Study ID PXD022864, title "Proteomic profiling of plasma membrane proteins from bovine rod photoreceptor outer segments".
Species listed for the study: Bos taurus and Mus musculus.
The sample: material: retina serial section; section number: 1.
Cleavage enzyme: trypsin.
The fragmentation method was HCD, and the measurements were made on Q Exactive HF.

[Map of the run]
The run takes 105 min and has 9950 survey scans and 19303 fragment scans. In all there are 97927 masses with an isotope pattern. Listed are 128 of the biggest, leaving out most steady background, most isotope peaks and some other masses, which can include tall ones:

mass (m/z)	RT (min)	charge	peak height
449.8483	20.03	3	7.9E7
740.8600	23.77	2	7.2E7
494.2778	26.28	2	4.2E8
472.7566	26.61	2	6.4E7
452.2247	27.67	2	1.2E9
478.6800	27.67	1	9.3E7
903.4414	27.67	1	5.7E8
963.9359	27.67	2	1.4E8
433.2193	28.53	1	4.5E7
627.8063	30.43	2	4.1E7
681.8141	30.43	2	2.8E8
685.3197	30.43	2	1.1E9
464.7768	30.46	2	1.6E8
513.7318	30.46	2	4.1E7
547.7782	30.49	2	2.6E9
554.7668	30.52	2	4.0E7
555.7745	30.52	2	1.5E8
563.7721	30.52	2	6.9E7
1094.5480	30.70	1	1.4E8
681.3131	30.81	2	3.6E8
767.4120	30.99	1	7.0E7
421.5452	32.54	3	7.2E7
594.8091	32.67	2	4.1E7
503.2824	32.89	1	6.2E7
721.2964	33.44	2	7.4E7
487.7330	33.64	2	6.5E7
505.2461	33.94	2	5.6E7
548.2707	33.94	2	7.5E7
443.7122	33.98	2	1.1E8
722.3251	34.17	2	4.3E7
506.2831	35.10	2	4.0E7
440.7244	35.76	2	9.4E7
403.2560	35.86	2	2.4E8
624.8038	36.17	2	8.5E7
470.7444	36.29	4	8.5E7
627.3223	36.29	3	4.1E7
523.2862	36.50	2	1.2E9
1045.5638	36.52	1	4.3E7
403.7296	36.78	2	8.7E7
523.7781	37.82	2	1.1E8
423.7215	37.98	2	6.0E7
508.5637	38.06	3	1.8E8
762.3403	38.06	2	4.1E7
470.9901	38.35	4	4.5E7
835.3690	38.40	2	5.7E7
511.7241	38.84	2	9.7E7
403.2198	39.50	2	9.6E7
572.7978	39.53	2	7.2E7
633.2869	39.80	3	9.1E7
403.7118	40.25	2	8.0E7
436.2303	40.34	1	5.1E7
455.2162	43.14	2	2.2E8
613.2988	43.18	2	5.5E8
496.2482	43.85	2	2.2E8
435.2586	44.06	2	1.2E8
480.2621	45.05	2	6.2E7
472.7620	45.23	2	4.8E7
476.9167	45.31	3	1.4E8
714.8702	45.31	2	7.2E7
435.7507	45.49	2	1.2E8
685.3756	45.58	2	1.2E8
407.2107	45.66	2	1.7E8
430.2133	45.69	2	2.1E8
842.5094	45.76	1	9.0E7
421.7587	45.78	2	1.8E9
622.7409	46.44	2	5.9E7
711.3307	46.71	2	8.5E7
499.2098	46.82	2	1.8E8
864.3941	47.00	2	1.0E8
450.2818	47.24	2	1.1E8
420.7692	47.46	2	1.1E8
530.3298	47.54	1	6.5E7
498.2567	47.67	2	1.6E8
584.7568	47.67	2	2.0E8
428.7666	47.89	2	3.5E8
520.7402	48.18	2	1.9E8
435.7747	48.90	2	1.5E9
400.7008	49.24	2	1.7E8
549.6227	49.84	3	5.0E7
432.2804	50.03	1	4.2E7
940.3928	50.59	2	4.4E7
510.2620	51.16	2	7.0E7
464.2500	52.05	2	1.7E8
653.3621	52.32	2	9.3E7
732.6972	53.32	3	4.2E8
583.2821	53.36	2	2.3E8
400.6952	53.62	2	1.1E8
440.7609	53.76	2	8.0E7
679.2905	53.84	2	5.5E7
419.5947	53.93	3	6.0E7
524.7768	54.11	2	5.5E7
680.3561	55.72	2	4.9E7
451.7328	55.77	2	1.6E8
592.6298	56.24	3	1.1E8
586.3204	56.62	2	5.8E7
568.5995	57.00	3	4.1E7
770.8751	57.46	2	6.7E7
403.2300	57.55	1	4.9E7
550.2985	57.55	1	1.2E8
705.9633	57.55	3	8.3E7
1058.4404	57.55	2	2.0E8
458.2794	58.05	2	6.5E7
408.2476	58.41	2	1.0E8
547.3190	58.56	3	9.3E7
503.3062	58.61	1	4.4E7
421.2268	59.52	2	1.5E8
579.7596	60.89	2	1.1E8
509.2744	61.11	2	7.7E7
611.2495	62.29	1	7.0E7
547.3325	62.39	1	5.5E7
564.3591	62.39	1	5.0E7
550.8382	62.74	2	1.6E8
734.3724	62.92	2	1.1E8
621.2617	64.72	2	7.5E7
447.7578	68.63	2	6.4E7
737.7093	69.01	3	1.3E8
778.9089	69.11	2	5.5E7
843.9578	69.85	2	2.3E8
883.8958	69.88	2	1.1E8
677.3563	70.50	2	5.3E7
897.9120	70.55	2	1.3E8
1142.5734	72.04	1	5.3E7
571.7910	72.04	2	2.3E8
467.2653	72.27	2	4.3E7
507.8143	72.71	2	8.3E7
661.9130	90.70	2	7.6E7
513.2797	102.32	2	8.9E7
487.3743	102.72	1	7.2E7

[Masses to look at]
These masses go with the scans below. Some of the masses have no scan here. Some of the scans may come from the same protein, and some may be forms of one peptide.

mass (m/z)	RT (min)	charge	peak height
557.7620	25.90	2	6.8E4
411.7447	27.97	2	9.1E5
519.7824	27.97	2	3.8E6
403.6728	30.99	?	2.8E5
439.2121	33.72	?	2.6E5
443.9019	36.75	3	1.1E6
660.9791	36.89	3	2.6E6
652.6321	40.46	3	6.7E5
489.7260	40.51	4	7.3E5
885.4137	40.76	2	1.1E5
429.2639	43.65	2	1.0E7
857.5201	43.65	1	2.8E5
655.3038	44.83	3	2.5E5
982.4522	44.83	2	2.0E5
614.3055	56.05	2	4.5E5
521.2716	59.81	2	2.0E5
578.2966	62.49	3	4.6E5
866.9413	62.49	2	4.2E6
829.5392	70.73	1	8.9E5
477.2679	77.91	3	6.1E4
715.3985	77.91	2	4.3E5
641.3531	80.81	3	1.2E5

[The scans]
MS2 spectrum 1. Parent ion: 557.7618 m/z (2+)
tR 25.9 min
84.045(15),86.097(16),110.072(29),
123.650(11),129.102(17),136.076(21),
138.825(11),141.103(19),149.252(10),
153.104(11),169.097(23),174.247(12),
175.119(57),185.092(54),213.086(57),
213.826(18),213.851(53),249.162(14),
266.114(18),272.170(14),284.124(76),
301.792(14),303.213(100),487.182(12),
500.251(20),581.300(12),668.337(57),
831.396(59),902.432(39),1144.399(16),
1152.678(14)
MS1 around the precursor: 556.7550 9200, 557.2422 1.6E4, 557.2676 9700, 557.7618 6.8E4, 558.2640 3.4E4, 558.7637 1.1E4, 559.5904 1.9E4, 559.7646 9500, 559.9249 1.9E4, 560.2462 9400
Putative peptide: DPAYSYDKR
P(correct): 99%
Other possibilities: none found
From: Retinal-specific phospholipid-transporting ATPase ABCA4 (Abca4, O35600)
Peak identities: y2 = 303.21, b3 = 284.12, y6 = 831.40, b2 = 213.09, y5 = 668.34, y1 = 175.12, a2 = 185.09, y7 = 902.43, int. PA = 169.10, Y immonium = 136.08, y8²⁺ = 500.25, int. PA-CO = 141.10, b3-H2O = 266.11, y4 = 581.30

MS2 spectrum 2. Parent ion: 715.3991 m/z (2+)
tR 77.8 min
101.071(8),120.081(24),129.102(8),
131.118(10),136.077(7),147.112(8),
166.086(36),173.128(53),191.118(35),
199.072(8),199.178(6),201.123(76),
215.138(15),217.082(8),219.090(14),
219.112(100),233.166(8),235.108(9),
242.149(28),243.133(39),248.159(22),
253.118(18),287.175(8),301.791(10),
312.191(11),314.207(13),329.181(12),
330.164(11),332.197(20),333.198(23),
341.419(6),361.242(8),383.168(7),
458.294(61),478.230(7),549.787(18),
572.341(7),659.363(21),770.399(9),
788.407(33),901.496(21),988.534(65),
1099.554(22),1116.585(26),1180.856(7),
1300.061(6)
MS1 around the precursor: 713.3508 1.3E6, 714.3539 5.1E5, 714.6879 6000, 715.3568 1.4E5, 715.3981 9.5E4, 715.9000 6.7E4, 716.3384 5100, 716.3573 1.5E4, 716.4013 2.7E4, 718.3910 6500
Putative peptide: SLIQSLESNPLTK
P(correct): 99%
Other possibilities: none found
From: Retinal-specific phospholipid-transporting ATPase ABCA4 (Abca4, O35600)
Peak identities: b2 = 201.12, y9 = 988.53, y4 = 458.29, a2 = 173.13, int. LE = 243.13, y7 = 788.41, int. IQ = 242.15, y10 = 1116.59, y10-NH3 = 1099.55, y2 = 248.16, y8 = 901.50, y6 = 659.36, y10-H2O²⁺ = 549.79, int. LT = 215.14, b3 = 314.21, int. IQS = 329.18, int. SLE = 330.16, int. PLT = 312.19, y7-H2O = 770.40, int. ES-H2O = 199.07, y1-H2O = 129.10, y1 = 147.11, int. ES = 217.08, y3 = 361.24, Q immonium = 101.07, y5 = 572.34

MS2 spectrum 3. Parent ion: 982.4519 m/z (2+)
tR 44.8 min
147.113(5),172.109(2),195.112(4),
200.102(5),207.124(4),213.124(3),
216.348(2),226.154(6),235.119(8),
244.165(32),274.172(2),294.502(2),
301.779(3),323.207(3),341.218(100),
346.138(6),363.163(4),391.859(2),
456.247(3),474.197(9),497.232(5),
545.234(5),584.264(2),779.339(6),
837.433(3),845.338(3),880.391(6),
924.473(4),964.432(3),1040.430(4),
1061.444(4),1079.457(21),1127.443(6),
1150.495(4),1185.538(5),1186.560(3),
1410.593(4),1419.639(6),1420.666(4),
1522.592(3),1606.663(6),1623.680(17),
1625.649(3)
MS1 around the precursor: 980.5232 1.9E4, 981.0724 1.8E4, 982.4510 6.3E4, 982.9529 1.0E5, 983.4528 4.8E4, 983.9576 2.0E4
Putative peptide: (-17.03)-QYAQAPHTC(+57.02)SPGQVDPPK
P(correct): 99%
Other possibilities: none found
From: Retinal-specific phospholipid-transporting ATPase ABCA4 (Abca4, O35600)
Peak identities: y3 = 341.22, y2 = 244.17, b15 = 1623.68, b4 = 474.20, int. PH = 235.12, b3 = 346.14, y2-H2O = 226.15, b15-NH3 = 1606.66, b10 = 1127.44, b7 = 779.34, b8 = 880.39, int. PGQVD = 497.23, b5 = 545.23, y1 = 147.11, int. AQ = 200.10, y11 = 1185.54, int. YAQ = 363.16, int. PH-CO = 207.12, y9 = 924.47, int. PP = 195.11, b9 = 1040.43, y4 = 456.25, y3-H2O = 323.21, y8 = 837.43, int. AQ-CO = 172.11

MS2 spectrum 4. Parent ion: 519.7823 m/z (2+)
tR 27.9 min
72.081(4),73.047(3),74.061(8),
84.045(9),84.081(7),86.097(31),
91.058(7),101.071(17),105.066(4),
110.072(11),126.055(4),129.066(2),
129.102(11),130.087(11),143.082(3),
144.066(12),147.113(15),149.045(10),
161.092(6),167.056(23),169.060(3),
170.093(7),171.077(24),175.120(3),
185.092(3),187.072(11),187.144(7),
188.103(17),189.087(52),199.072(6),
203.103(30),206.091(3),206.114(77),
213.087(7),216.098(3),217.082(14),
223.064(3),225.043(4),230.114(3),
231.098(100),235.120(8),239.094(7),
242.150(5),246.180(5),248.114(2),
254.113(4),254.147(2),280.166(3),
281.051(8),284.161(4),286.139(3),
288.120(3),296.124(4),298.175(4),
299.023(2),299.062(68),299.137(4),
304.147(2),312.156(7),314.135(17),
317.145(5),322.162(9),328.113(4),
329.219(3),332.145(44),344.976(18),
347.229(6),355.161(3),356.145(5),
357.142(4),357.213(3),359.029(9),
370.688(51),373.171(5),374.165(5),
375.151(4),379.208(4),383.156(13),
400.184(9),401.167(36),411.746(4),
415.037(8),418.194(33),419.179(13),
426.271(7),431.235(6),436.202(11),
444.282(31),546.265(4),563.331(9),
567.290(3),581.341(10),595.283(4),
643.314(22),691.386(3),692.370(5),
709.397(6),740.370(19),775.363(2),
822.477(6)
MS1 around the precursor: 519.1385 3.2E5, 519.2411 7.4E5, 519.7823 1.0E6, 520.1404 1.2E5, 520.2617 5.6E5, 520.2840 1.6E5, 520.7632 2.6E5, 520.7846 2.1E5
Putative peptide: DTLQHPTVK
P(correct): 99%
Other possibilities: none found
From: Retinal-specific phospholipid-transporting ATPase ABCA4 (Abca4, O35600)
Peak identities: a2 = 189.09, L/I immonium = 86.10, y4 = 444.28, Q immonium = 101.07, y1 = 147.11, b2 = 217.08, y1-H2O = 129.10, H immonium = 110.07, y1-NH3 = 130.09, y5 = 581.34, y5-H2O = 563.33, Q-NH3 immonium = 84.05, T immonium = 74.06, b3-H2O = 312.16, K-NH3 immonium = 84.08, y4-H2O = 426.27, b2-H2O = 199.07, y6 = 709.40, y7 = 822.48, y3 = 347.23, y6-NH3 = 692.37, y2 = 246.18, int. LQH = 379.21, b5 = 595.28, V immonium = 72.08, int. PTV = 298.18, y7²⁺ = 411.75, int. PTV-H2O = 280.17, a5 = 567.29, y6-H2O = 691.39, y3-H2O = 329.22
Probable second peptide in the scan: EGIPPDQQR, 2+, precursor 520.26. Ions: y1 = 175.12, b2 = 187.07, y3 = 431.24, y4 = 546.27, y5 = 643.31, y6 = 740.37

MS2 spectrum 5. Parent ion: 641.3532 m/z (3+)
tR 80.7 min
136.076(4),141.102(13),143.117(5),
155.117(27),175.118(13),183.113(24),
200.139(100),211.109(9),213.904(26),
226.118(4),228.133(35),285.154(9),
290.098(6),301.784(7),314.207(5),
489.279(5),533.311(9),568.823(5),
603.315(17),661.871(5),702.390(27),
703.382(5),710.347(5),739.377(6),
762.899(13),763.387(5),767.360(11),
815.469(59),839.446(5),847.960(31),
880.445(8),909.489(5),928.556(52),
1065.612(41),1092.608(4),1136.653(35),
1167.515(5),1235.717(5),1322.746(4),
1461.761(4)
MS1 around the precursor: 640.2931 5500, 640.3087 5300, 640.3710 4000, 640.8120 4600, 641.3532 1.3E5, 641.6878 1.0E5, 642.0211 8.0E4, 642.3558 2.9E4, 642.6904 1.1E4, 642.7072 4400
Putative peptide: NIGLSDSVAHLLVNSQVR
P(correct): 99%
Other possibilities: none found
From: Retinal-specific phospholipid-transporting ATPase ABCA4 (Abca4, O35600)
Peak identities: a2 = 200.14, y7 = 815.47, y8 = 928.56, y9 = 1065.61, y10 = 1136.65, b2 = 228.13, y16²⁺ = 847.96, y6 = 702.39, y5 = 603.32, y14²⁺ = 762.90, y1 = 175.12, y9²⁺ = 533.31, b2-NH3 = 211.11, b3 = 285.15, int. SDS = 290.10, y10²⁺ = 568.82, y4 = 489.28, y11 = 1235.72, y12²⁺ = 661.87, y16-NH3²⁺ = 839.45, y12 = 1322.75

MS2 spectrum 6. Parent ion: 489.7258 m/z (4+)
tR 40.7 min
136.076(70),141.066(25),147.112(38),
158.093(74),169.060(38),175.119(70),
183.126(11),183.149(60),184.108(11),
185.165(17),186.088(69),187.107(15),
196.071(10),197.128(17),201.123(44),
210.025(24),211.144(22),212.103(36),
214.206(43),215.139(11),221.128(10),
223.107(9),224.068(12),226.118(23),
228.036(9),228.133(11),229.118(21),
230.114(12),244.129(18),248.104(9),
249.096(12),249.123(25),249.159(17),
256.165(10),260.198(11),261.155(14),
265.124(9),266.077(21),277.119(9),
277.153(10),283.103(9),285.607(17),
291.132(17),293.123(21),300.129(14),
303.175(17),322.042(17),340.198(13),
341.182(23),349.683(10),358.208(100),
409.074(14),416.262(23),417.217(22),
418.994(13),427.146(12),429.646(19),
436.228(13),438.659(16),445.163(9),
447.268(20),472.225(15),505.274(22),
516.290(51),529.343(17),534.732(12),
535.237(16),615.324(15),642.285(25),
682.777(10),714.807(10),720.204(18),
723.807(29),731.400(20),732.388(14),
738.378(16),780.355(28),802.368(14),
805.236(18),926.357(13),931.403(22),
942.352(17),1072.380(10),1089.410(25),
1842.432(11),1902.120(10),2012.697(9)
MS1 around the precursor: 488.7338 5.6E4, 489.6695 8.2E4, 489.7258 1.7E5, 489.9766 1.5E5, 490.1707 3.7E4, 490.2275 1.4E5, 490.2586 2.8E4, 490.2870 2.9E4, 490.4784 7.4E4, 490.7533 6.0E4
Putative peptide: NANPLYSQHEC(+57.02)HFPNK
P(correct): 99%
Other possibilities: none found
From: Retinal-specific phospholipid-transporting ATPase ABCA4 (Abca4, O35600)
Peak identities: y3 = 358.21, a2 = 158.09, Y immonium = 136.08, b2 = 186.09, b2-NH3 = 169.06, y1 = 147.11, y11²⁺ = 723.81, y12²⁺ = 780.36, y10²⁺ = 642.29, y3-NH3 = 341.18, y7 = 931.40, y4 = 505.27, y2-NH3 = 244.13, y2 = 261.16, b3 = 300.13, y6 = 802.37, y3-H2O = 340.20, y8²⁺ = 534.73, y11-H2O²⁺ = 714.81, b3-NH3 = 283.10, int. C(+57.02)HF = 445.16

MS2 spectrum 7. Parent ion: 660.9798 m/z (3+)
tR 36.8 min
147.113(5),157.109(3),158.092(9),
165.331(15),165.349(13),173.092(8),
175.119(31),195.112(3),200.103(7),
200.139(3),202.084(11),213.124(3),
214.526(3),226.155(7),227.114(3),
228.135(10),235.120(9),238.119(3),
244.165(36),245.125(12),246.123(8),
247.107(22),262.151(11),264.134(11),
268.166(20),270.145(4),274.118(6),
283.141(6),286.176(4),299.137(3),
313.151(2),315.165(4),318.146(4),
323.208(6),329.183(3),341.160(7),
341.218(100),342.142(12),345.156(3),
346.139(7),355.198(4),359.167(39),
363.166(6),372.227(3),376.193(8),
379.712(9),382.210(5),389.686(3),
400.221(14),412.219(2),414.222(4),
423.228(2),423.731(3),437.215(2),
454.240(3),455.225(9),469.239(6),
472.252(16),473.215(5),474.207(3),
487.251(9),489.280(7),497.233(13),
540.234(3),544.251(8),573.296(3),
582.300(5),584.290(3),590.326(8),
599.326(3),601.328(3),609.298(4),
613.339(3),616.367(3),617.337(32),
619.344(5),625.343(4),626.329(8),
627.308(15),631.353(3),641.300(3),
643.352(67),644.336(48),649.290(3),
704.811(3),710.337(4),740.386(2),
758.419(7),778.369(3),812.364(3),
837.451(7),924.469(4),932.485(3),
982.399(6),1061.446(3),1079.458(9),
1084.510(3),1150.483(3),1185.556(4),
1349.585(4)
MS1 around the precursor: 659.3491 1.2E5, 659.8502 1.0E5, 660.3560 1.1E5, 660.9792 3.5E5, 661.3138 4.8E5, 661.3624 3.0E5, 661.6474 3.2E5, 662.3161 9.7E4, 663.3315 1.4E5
Relative to scan 3, this peptide measures about 17.03 Da heavier. Recurring here: that scan's y1, y2, y3, y8 and y11. Moved by the same mass: scan 3's b3 to 363.17.
Putative peptide: QYAQAPHTC(+57.02)SPGQVDPPK
P(correct): 99%
Other possibilities: none found
From: Retinal-specific phospholipid-transporting ATPase ABCA4 (Abca4, O35600)
Peak identities: y3 = 341.22, y2 = 244.17, int. PGQVD = 497.23, a2 = 264.13, b5-H2O = 544.25, b3-NH3 = 346.14, y8 = 837.45, y2-H2O = 226.16, int. PGQ = 283.14, b2-H2O = 274.12, y3-H2O = 323.21, b3 = 363.17, y1 = 147.11, b4-H2O = 473.22, int. PGQV = 382.21, y11 = 1185.56, y13²⁺ = 710.34, b3-H2O = 345.16, b13-H2O²⁺ = 704.81, b7-H2O²⁺ = 389.69, b7-H2O = 778.37, b6-H2O = 641.30, y10 = 1084.51, y7 = 740.39

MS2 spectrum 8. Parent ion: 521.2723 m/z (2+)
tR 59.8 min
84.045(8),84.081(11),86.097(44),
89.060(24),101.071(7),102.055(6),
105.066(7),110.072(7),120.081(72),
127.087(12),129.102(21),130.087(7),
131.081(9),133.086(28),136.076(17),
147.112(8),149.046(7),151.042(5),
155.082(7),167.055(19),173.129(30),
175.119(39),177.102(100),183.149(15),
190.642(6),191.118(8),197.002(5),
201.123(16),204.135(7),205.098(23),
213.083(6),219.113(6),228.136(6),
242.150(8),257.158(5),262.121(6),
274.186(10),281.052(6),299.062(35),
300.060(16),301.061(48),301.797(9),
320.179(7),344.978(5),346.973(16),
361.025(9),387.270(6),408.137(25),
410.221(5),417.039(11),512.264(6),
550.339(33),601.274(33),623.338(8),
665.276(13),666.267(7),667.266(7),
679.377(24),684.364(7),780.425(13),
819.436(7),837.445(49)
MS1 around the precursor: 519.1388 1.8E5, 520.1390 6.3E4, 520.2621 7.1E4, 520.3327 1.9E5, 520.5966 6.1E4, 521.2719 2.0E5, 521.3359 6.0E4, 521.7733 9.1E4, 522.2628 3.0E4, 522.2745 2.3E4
Putative peptide: GFGTEYLVR
P(correct): 99%
Other possibilities: none found
From: Retinal-specific phospholipid-transporting ATPase ABCA4 (Abca4, O35600)
Peak identities: a2 = 177.10, F immonium = 120.08, y7 = 837.45, L/I immonium = 86.10, y1 = 175.12, y4 = 550.34, y5 = 679.38, b2 = 205.10, Y immonium = 136.08, y6 = 780.43, y2 = 274.19, E-H2O immonium = 84.05, y7-H2O = 819.44, b3 = 262.12, precursor-H2O²⁺ = 512.26, y3 = 387.27, E immonium = 102.06, y7-H2O²⁺ = 410.22, y2-NH3 = 257.16

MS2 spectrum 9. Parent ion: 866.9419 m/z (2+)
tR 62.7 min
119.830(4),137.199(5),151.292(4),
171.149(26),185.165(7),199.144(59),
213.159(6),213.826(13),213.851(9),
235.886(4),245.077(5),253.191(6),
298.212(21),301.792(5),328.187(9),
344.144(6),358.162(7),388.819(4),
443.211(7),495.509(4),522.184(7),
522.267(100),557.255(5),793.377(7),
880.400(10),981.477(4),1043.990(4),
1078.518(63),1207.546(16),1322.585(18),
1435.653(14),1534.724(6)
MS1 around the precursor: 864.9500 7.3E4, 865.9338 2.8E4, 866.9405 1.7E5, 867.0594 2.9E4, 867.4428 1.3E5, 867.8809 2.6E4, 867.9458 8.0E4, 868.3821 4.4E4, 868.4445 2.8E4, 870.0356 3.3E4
Putative peptide: VVVLDEPTSGVDPYSR
P(correct): 99%
Other possibilities: none found
From: Retinal-specific phospholipid-transporting ATPase ABCA4 (Abca4, O35600)
Peak identities: y4 = 522.27, y10 = 1078.52, b2 = 199.14, a2 = 171.15, b3 = 298.21, y12 = 1322.59, y11 = 1207.55, y13 = 1435.65, y8 = 880.40, int. VLD = 328.19, int. LDE = 358.16, int. VL-CO = 185.17, y7 = 793.38, y14 = 1534.72, int. VL = 213.16, int. DE = 245.08, int. PTSGVD = 557.26, y9 = 981.48

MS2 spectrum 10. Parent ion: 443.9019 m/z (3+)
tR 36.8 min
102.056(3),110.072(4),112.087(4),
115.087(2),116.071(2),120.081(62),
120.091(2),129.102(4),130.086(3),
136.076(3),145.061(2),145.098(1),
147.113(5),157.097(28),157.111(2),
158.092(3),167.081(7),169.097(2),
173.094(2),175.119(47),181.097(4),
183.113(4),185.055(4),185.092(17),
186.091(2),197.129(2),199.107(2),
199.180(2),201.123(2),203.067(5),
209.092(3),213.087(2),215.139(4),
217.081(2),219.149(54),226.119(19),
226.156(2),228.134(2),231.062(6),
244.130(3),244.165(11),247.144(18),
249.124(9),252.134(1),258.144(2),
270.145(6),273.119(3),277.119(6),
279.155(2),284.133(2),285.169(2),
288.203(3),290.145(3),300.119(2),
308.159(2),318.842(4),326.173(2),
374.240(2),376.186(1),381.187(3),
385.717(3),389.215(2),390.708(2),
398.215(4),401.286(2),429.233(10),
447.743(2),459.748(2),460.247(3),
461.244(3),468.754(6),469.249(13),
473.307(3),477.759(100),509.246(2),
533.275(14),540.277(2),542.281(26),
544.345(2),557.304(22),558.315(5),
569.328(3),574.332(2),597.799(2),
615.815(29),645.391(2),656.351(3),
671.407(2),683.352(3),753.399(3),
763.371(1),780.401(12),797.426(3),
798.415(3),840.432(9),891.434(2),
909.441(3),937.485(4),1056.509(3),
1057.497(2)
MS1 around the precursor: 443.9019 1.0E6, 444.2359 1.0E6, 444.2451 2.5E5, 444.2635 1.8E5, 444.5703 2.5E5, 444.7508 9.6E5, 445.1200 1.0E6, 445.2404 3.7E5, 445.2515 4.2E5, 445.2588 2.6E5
Putative peptide: VFEPSGRPAVDR
P(correct): 99%
Other possibilities: none found
From: Retinal-specific phospholipid-transporting ATPase ABCA4 (Abca4, O35600)
Peak identities: y9²⁺ = 477.76, F immonium = 120.08, a2 = 219.15, y1 = 175.12, y11²⁺ = 615.82, int. PS-CO = 157.10, y10²⁺ = 542.28, y5 = 557.30, b2 = 247.14, int. PS = 185.09, y10-H2O²⁺ = 533.28, y9-NH3²⁺ = 469.25, y8²⁺ = 429.23, int. FE-CO = 249.12, y8-NH3 = 840.43, int. PS-H2O = 167.08, y9-H2O²⁺ = 468.75, int. FE = 277.12, R-NH3 immonium = 112.09, y9³⁺ = 318.84, y9-NH3 = 937.49, int. PSGR = 398.22, y1-NH3 = 158.09, y7²⁺ = 385.72, y7-NH3 = 753.40, E immonium = 102.06, y2-NH3 = 273.12, y2 = 290.15, y4 = 460.25, int. PA = 169.10, y5-NH3 = 540.28, y3 = 389.22, y5²⁺ = 279.16, int. SG = 145.06, b3 = 376.19

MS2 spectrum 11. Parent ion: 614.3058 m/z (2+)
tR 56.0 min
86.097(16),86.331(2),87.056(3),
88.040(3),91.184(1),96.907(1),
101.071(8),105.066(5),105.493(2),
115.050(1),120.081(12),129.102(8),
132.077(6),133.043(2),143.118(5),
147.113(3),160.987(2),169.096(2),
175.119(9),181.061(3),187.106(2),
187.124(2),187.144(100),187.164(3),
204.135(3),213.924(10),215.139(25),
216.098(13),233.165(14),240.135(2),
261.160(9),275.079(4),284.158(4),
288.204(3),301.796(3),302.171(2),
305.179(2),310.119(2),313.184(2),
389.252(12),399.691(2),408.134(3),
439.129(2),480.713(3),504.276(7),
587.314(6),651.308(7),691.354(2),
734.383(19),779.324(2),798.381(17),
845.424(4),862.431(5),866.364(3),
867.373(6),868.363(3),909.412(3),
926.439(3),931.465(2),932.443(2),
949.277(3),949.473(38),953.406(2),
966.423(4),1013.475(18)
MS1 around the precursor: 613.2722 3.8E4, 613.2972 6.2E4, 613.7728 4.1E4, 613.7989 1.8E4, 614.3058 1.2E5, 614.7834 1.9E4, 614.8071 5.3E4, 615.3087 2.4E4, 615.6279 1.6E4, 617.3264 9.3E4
Putative peptide: TLSQFM(+15.99)DTLR
P(correct): 99%
Other possibilities: none found
From: Retinal-specific phospholipid-transporting ATPase ABCA4 (Abca4, O35600)
Peak identities: a2 = 187.14, y8-CH4SO = 949.47, b2 = 215.14, y6-CH4SO = 734.38, y8 = 1013.48, y6 = 798.38, L/I immonium = 86.10, int. SQ = 216.10, y3 = 389.25, F immonium = 120.08, y1 = 175.12, Q immonium = 101.07, y5 = 651.31, y4 = 504.28, y5-CH4SO = 587.31, b3-H2O = 284.16, y2 = 288.20, y7 = 926.44, D immonium = 88.04, y7-NH3 = 909.41, b3 = 302.17, y6²⁺ = 399.69

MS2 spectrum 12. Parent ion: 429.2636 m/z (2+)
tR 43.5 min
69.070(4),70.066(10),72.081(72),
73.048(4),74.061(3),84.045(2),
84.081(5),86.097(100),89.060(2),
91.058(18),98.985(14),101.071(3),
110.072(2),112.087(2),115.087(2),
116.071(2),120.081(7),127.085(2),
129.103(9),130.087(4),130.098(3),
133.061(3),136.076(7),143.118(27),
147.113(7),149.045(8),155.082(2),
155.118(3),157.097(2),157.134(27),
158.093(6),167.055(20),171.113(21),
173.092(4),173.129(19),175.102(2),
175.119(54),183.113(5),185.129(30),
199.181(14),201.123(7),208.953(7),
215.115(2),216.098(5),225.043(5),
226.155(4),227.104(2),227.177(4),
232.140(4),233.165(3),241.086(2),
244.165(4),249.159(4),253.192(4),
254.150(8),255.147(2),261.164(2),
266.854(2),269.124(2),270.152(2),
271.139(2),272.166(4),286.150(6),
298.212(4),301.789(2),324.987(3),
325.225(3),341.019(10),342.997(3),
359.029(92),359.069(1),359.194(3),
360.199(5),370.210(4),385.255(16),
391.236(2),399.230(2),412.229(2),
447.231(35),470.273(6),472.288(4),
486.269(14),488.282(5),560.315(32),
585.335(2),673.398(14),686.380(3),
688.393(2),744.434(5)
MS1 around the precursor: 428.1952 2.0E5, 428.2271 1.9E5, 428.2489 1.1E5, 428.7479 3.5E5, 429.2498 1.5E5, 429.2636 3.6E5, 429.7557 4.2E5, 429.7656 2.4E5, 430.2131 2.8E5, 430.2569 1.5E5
Putative peptide: IAIISQGR
P(correct): 99%
Other possibilities: none found
From: Retinal-specific phospholipid-transporting ATPase ABCA4 (Abca4, O35600)
Peak identities: L/I immonium = 86.10, y1 = 175.12, y4 = 447.23, y5 = 560.32, b2 = 185.13, a2 = 157.13, y6 = 673.40, y1-NH3 = 158.09, y3 = 360.20, y7 = 744.43, y2 = 232.14, b3 = 298.21, Q immonium = 101.07, Q-NH3 immonium = 84.05, y2-NH3 = 215.12, R-NH3 immonium = 112.09

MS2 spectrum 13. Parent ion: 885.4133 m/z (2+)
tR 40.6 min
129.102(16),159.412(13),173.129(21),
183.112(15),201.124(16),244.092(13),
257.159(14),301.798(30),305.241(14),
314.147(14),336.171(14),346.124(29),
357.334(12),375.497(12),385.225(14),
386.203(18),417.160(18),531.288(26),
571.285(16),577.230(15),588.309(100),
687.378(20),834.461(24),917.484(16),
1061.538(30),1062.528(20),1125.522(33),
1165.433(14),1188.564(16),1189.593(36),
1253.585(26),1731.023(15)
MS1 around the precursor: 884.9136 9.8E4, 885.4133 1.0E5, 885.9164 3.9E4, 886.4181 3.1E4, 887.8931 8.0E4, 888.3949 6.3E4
Putative peptide: VTEDAGAGSM(+15.99)FVGGAQQK isolated at M+1
P(correct): 90%
Other possibilities: none found
From: Retinal-specific phospholipid-transporting ATPase ABCA4 (Abca4, O35600)
Peak identities: y6 = 588.31, y13-CH4SO = 1189.59, y11 = 1125.52, y11-CH4SO = 1061.54, int. TED = 346.12, y13 = 1253.59, y5 = 531.29, a2 = 173.13, y7 = 687.38, y3-NH3 = 386.20, int. TEDA = 417.16, b2 = 201.12, y9-CH4SO = 917.48, y6-NH3 = 571.29, y1-H2O = 129.10, b2-H2O = 183.11, y2-H2O = 257.16, int. GGAQ = 314.15, int. DAG = 244.09

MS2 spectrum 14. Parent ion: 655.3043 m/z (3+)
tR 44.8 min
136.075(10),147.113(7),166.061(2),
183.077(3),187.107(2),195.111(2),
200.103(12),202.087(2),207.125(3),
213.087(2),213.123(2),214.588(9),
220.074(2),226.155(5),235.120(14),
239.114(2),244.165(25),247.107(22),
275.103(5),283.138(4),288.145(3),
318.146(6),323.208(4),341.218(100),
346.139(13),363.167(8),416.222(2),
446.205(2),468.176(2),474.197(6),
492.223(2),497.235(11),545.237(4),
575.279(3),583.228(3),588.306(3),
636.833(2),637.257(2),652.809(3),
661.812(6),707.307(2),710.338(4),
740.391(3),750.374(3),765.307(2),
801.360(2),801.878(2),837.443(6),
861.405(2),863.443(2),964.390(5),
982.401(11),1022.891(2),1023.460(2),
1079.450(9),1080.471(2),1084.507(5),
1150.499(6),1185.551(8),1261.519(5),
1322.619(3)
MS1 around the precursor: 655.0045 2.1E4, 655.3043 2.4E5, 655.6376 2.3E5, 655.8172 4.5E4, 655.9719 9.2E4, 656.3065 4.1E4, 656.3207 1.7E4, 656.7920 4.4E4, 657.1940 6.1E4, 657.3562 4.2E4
Same neutral mass as scan 3, at another charge and at about the same time. The peaks in common include that scan's b3, b4, b5, y1, y2, y3, y8 and y11.
Putative peptide: (-17.03)-QYAQAPHTC(+57.02)SPGQVDPPK
P(correct): 99%
Other possibilities: none found
From: Retinal-specific phospholipid-transporting ATPase ABCA4 (Abca4, O35600)
Peak identities: y3 = 341.22, y2 = 244.17, a2 = 247.11, int. PH = 235.12, b3 = 346.14, int. AQ = 200.10, int. PGQVD = 497.24, Y immonium = 136.08, int. YAQ = 363.17, y11 = 1185.55, y1 = 147.11, y12²⁺ = 661.81, b4 = 474.20, a3 = 318.15, y8 = 837.44, y10 = 1084.51, y2-H2O = 226.16, b2 = 275.10, y3-H2O = 323.21, b5 = 545.24, y13²⁺ = 710.34, int. PGQ = 283.14, y7 = 740.39, int. PHTC(+57.02)S = 583.23, y12-H2O²⁺ = 652.81, int. PH-CO = 207.13, y12 = 1322.62, int. HT = 239.11, int. PP = 195.11, int. DP = 213.09, a4 = 446.21

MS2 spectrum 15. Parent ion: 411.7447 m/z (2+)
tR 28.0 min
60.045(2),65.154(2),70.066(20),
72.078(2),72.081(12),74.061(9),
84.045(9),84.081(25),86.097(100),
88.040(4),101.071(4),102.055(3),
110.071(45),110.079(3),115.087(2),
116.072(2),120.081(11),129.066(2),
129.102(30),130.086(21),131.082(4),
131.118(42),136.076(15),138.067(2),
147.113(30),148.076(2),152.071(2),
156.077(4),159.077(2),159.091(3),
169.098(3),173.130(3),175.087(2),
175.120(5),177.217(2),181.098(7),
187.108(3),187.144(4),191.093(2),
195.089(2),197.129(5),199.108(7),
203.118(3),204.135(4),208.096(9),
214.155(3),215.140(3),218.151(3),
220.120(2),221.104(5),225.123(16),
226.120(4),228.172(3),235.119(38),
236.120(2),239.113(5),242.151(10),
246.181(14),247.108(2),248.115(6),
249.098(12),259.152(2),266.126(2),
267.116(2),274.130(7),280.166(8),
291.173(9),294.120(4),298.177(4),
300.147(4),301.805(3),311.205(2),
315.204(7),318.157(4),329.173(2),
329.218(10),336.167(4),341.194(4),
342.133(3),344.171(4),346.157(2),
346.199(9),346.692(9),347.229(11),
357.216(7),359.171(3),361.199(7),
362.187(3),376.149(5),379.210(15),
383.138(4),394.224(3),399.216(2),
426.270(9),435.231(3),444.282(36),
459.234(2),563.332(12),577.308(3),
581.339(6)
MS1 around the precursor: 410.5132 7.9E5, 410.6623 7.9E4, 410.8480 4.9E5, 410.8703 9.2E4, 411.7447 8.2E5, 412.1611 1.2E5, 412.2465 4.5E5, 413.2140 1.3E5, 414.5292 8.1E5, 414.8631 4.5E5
Against scan 4, the neutral mass is about 216.08 Da lighter. The two peak together, so the shorter may have broken off the longer in the ion source. Shared peaks include that scan's y1, y2, y3, y4 and y5. Moved by the same mass: that scan's b5 to 379.21 (b3 here).
Putative peptide: LQHPTVK
P(correct): 95%
Other possibilities: none found
From: Retinal-specific phospholipid-transporting ATPase ABCA4 (Abca4, O35600)
Peak identities: L/I immonium = 86.10, H immonium = 110.07, int. HP = 235.12, y4 = 444.28, y1 = 147.11, y1-H2O = 129.10, K-NH3 immonium = 84.08, y1-NH3 = 130.09, P immonium = 70.07, b2-NH3 = 225.12, b3 = 379.21, y2 = 246.18, y5-H2O = 563.33, V immonium = 72.08, y3 = 347.23, b2 = 242.15, y3-H2O = 329.22, y6-H2O²⁺ = 346.20, y4-H2O = 426.27, Q-NH3 immonium = 84.05, y5²⁺ = 291.17, T immonium = 74.06, y6-NH3²⁺ = 346.69, int. PTV-H2O = 280.17, int. PT-H2O = 181.10, int. PT = 199.11, b3-H2O = 361.20, y5 = 581.34, int. PTV = 298.18, Q immonium = 101.07, int. HPT = 336.17, int. HPT-H2O = 318.16, b3-NH3 = 362.19, y2-H2O = 228.17, b5 = 577.31, a2 = 214.16, b4-NH3 = 459.23, int. QH = 266.13

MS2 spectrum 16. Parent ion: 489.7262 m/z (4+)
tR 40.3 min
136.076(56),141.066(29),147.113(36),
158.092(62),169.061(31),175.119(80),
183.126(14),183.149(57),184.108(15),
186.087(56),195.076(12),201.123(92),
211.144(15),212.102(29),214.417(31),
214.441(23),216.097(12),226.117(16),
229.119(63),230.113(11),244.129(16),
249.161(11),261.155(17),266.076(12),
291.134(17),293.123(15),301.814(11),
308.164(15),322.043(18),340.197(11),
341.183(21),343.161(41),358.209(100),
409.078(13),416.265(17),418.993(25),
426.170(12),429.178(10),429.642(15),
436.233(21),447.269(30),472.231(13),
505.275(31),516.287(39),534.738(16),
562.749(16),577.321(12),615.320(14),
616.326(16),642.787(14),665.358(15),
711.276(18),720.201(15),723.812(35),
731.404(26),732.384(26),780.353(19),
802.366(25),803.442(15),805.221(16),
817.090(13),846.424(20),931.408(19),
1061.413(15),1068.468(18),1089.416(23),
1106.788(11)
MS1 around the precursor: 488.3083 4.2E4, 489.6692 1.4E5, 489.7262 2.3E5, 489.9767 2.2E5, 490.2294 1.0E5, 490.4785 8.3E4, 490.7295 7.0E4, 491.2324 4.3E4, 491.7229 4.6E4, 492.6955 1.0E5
The same precursor as scan 6 and at about the same time. The peaks in common include scan 6's y2, y3, y4, y6, y7, y8²⁺, y11²⁺ and y12²⁺.
Putative peptide: NANPLYSQHEC(+57.02)HFPNK
P(correct): 99%
Other possibilities: none found
From: Retinal-specific phospholipid-transporting ATPase ABCA4 (Abca4, O35600)
Peak identities: y3 = 358.21, a2 = 158.09, b2 = 186.09, Y immonium = 136.08, y1 = 147.11, y11²⁺ = 723.81, b2-NH3 = 169.06, y4 = 505.28, y6 = 802.37, y3-NH3 = 341.18, y7 = 931.41, y12²⁺ = 780.35, y8 = 1068.47, y2 = 261.16, y8²⁺ = 534.74, y2-NH3 = 244.13, y3-H2O = 340.20

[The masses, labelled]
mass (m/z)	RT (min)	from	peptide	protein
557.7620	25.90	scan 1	DPAYSYDKR	Abca4
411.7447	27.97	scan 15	LQHPTVK	Abca4
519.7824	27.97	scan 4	DTLQHPTVK	Abca4
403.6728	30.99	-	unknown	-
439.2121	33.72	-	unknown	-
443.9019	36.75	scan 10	VFEPSGRPAVDR	Abca4
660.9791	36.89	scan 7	QYAQAPHTC(+57.02)SPGQVDPPK	Abca4
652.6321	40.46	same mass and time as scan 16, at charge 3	NANPLYSQHEC(+57.02)HFPNK	Abca4
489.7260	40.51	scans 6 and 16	NANPLYSQHEC(+57.02)HFPNK	Abca4
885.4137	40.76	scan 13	VTEDAGAGSM(+15.99)FVGGAQQK isolated at M+1	Abca4
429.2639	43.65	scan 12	IAIISQGR	Abca4
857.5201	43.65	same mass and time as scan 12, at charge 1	IAIISQGR	Abca4
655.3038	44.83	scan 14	(-17.03)-QYAQAPHTC(+57.02)SPGQVDPPK	Abca4
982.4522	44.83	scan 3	(-17.03)-QYAQAPHTC(+57.02)SPGQVDPPK	Abca4
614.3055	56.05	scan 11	TLSQFM(+15.99)DTLR	Abca4
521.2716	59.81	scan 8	GFGTEYLVR	Abca4
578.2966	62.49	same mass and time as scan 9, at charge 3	VVVLDEPTSGVDPYSR	Abca4
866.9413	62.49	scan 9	VVVLDEPTSGVDPYSR	Abca4
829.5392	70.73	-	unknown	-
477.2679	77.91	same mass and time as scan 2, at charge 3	SLIQSLESNPLTK	Abca4
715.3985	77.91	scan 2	SLIQSLESNPLTK	Abca4
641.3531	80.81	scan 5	NIGLSDSVAHLLVNSQVR	Abca4

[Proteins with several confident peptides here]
- Scans 1, 2, 3, 4, 5, 6, 7, 8, 9, 10, 11, 12, 13, 14, 15 and 16: 13 peptides of Retinal-specific phospholipid-transporting ATPase ABCA4 (Abca4, O35600). These scans cover residues 44-59, 131-140, 170-187, 357-365, 372-384, 453-461, 803-811, 937-948, 1082-1097, 1130-1137, 1276-1293 and 1312-1329 of its 2310 residues.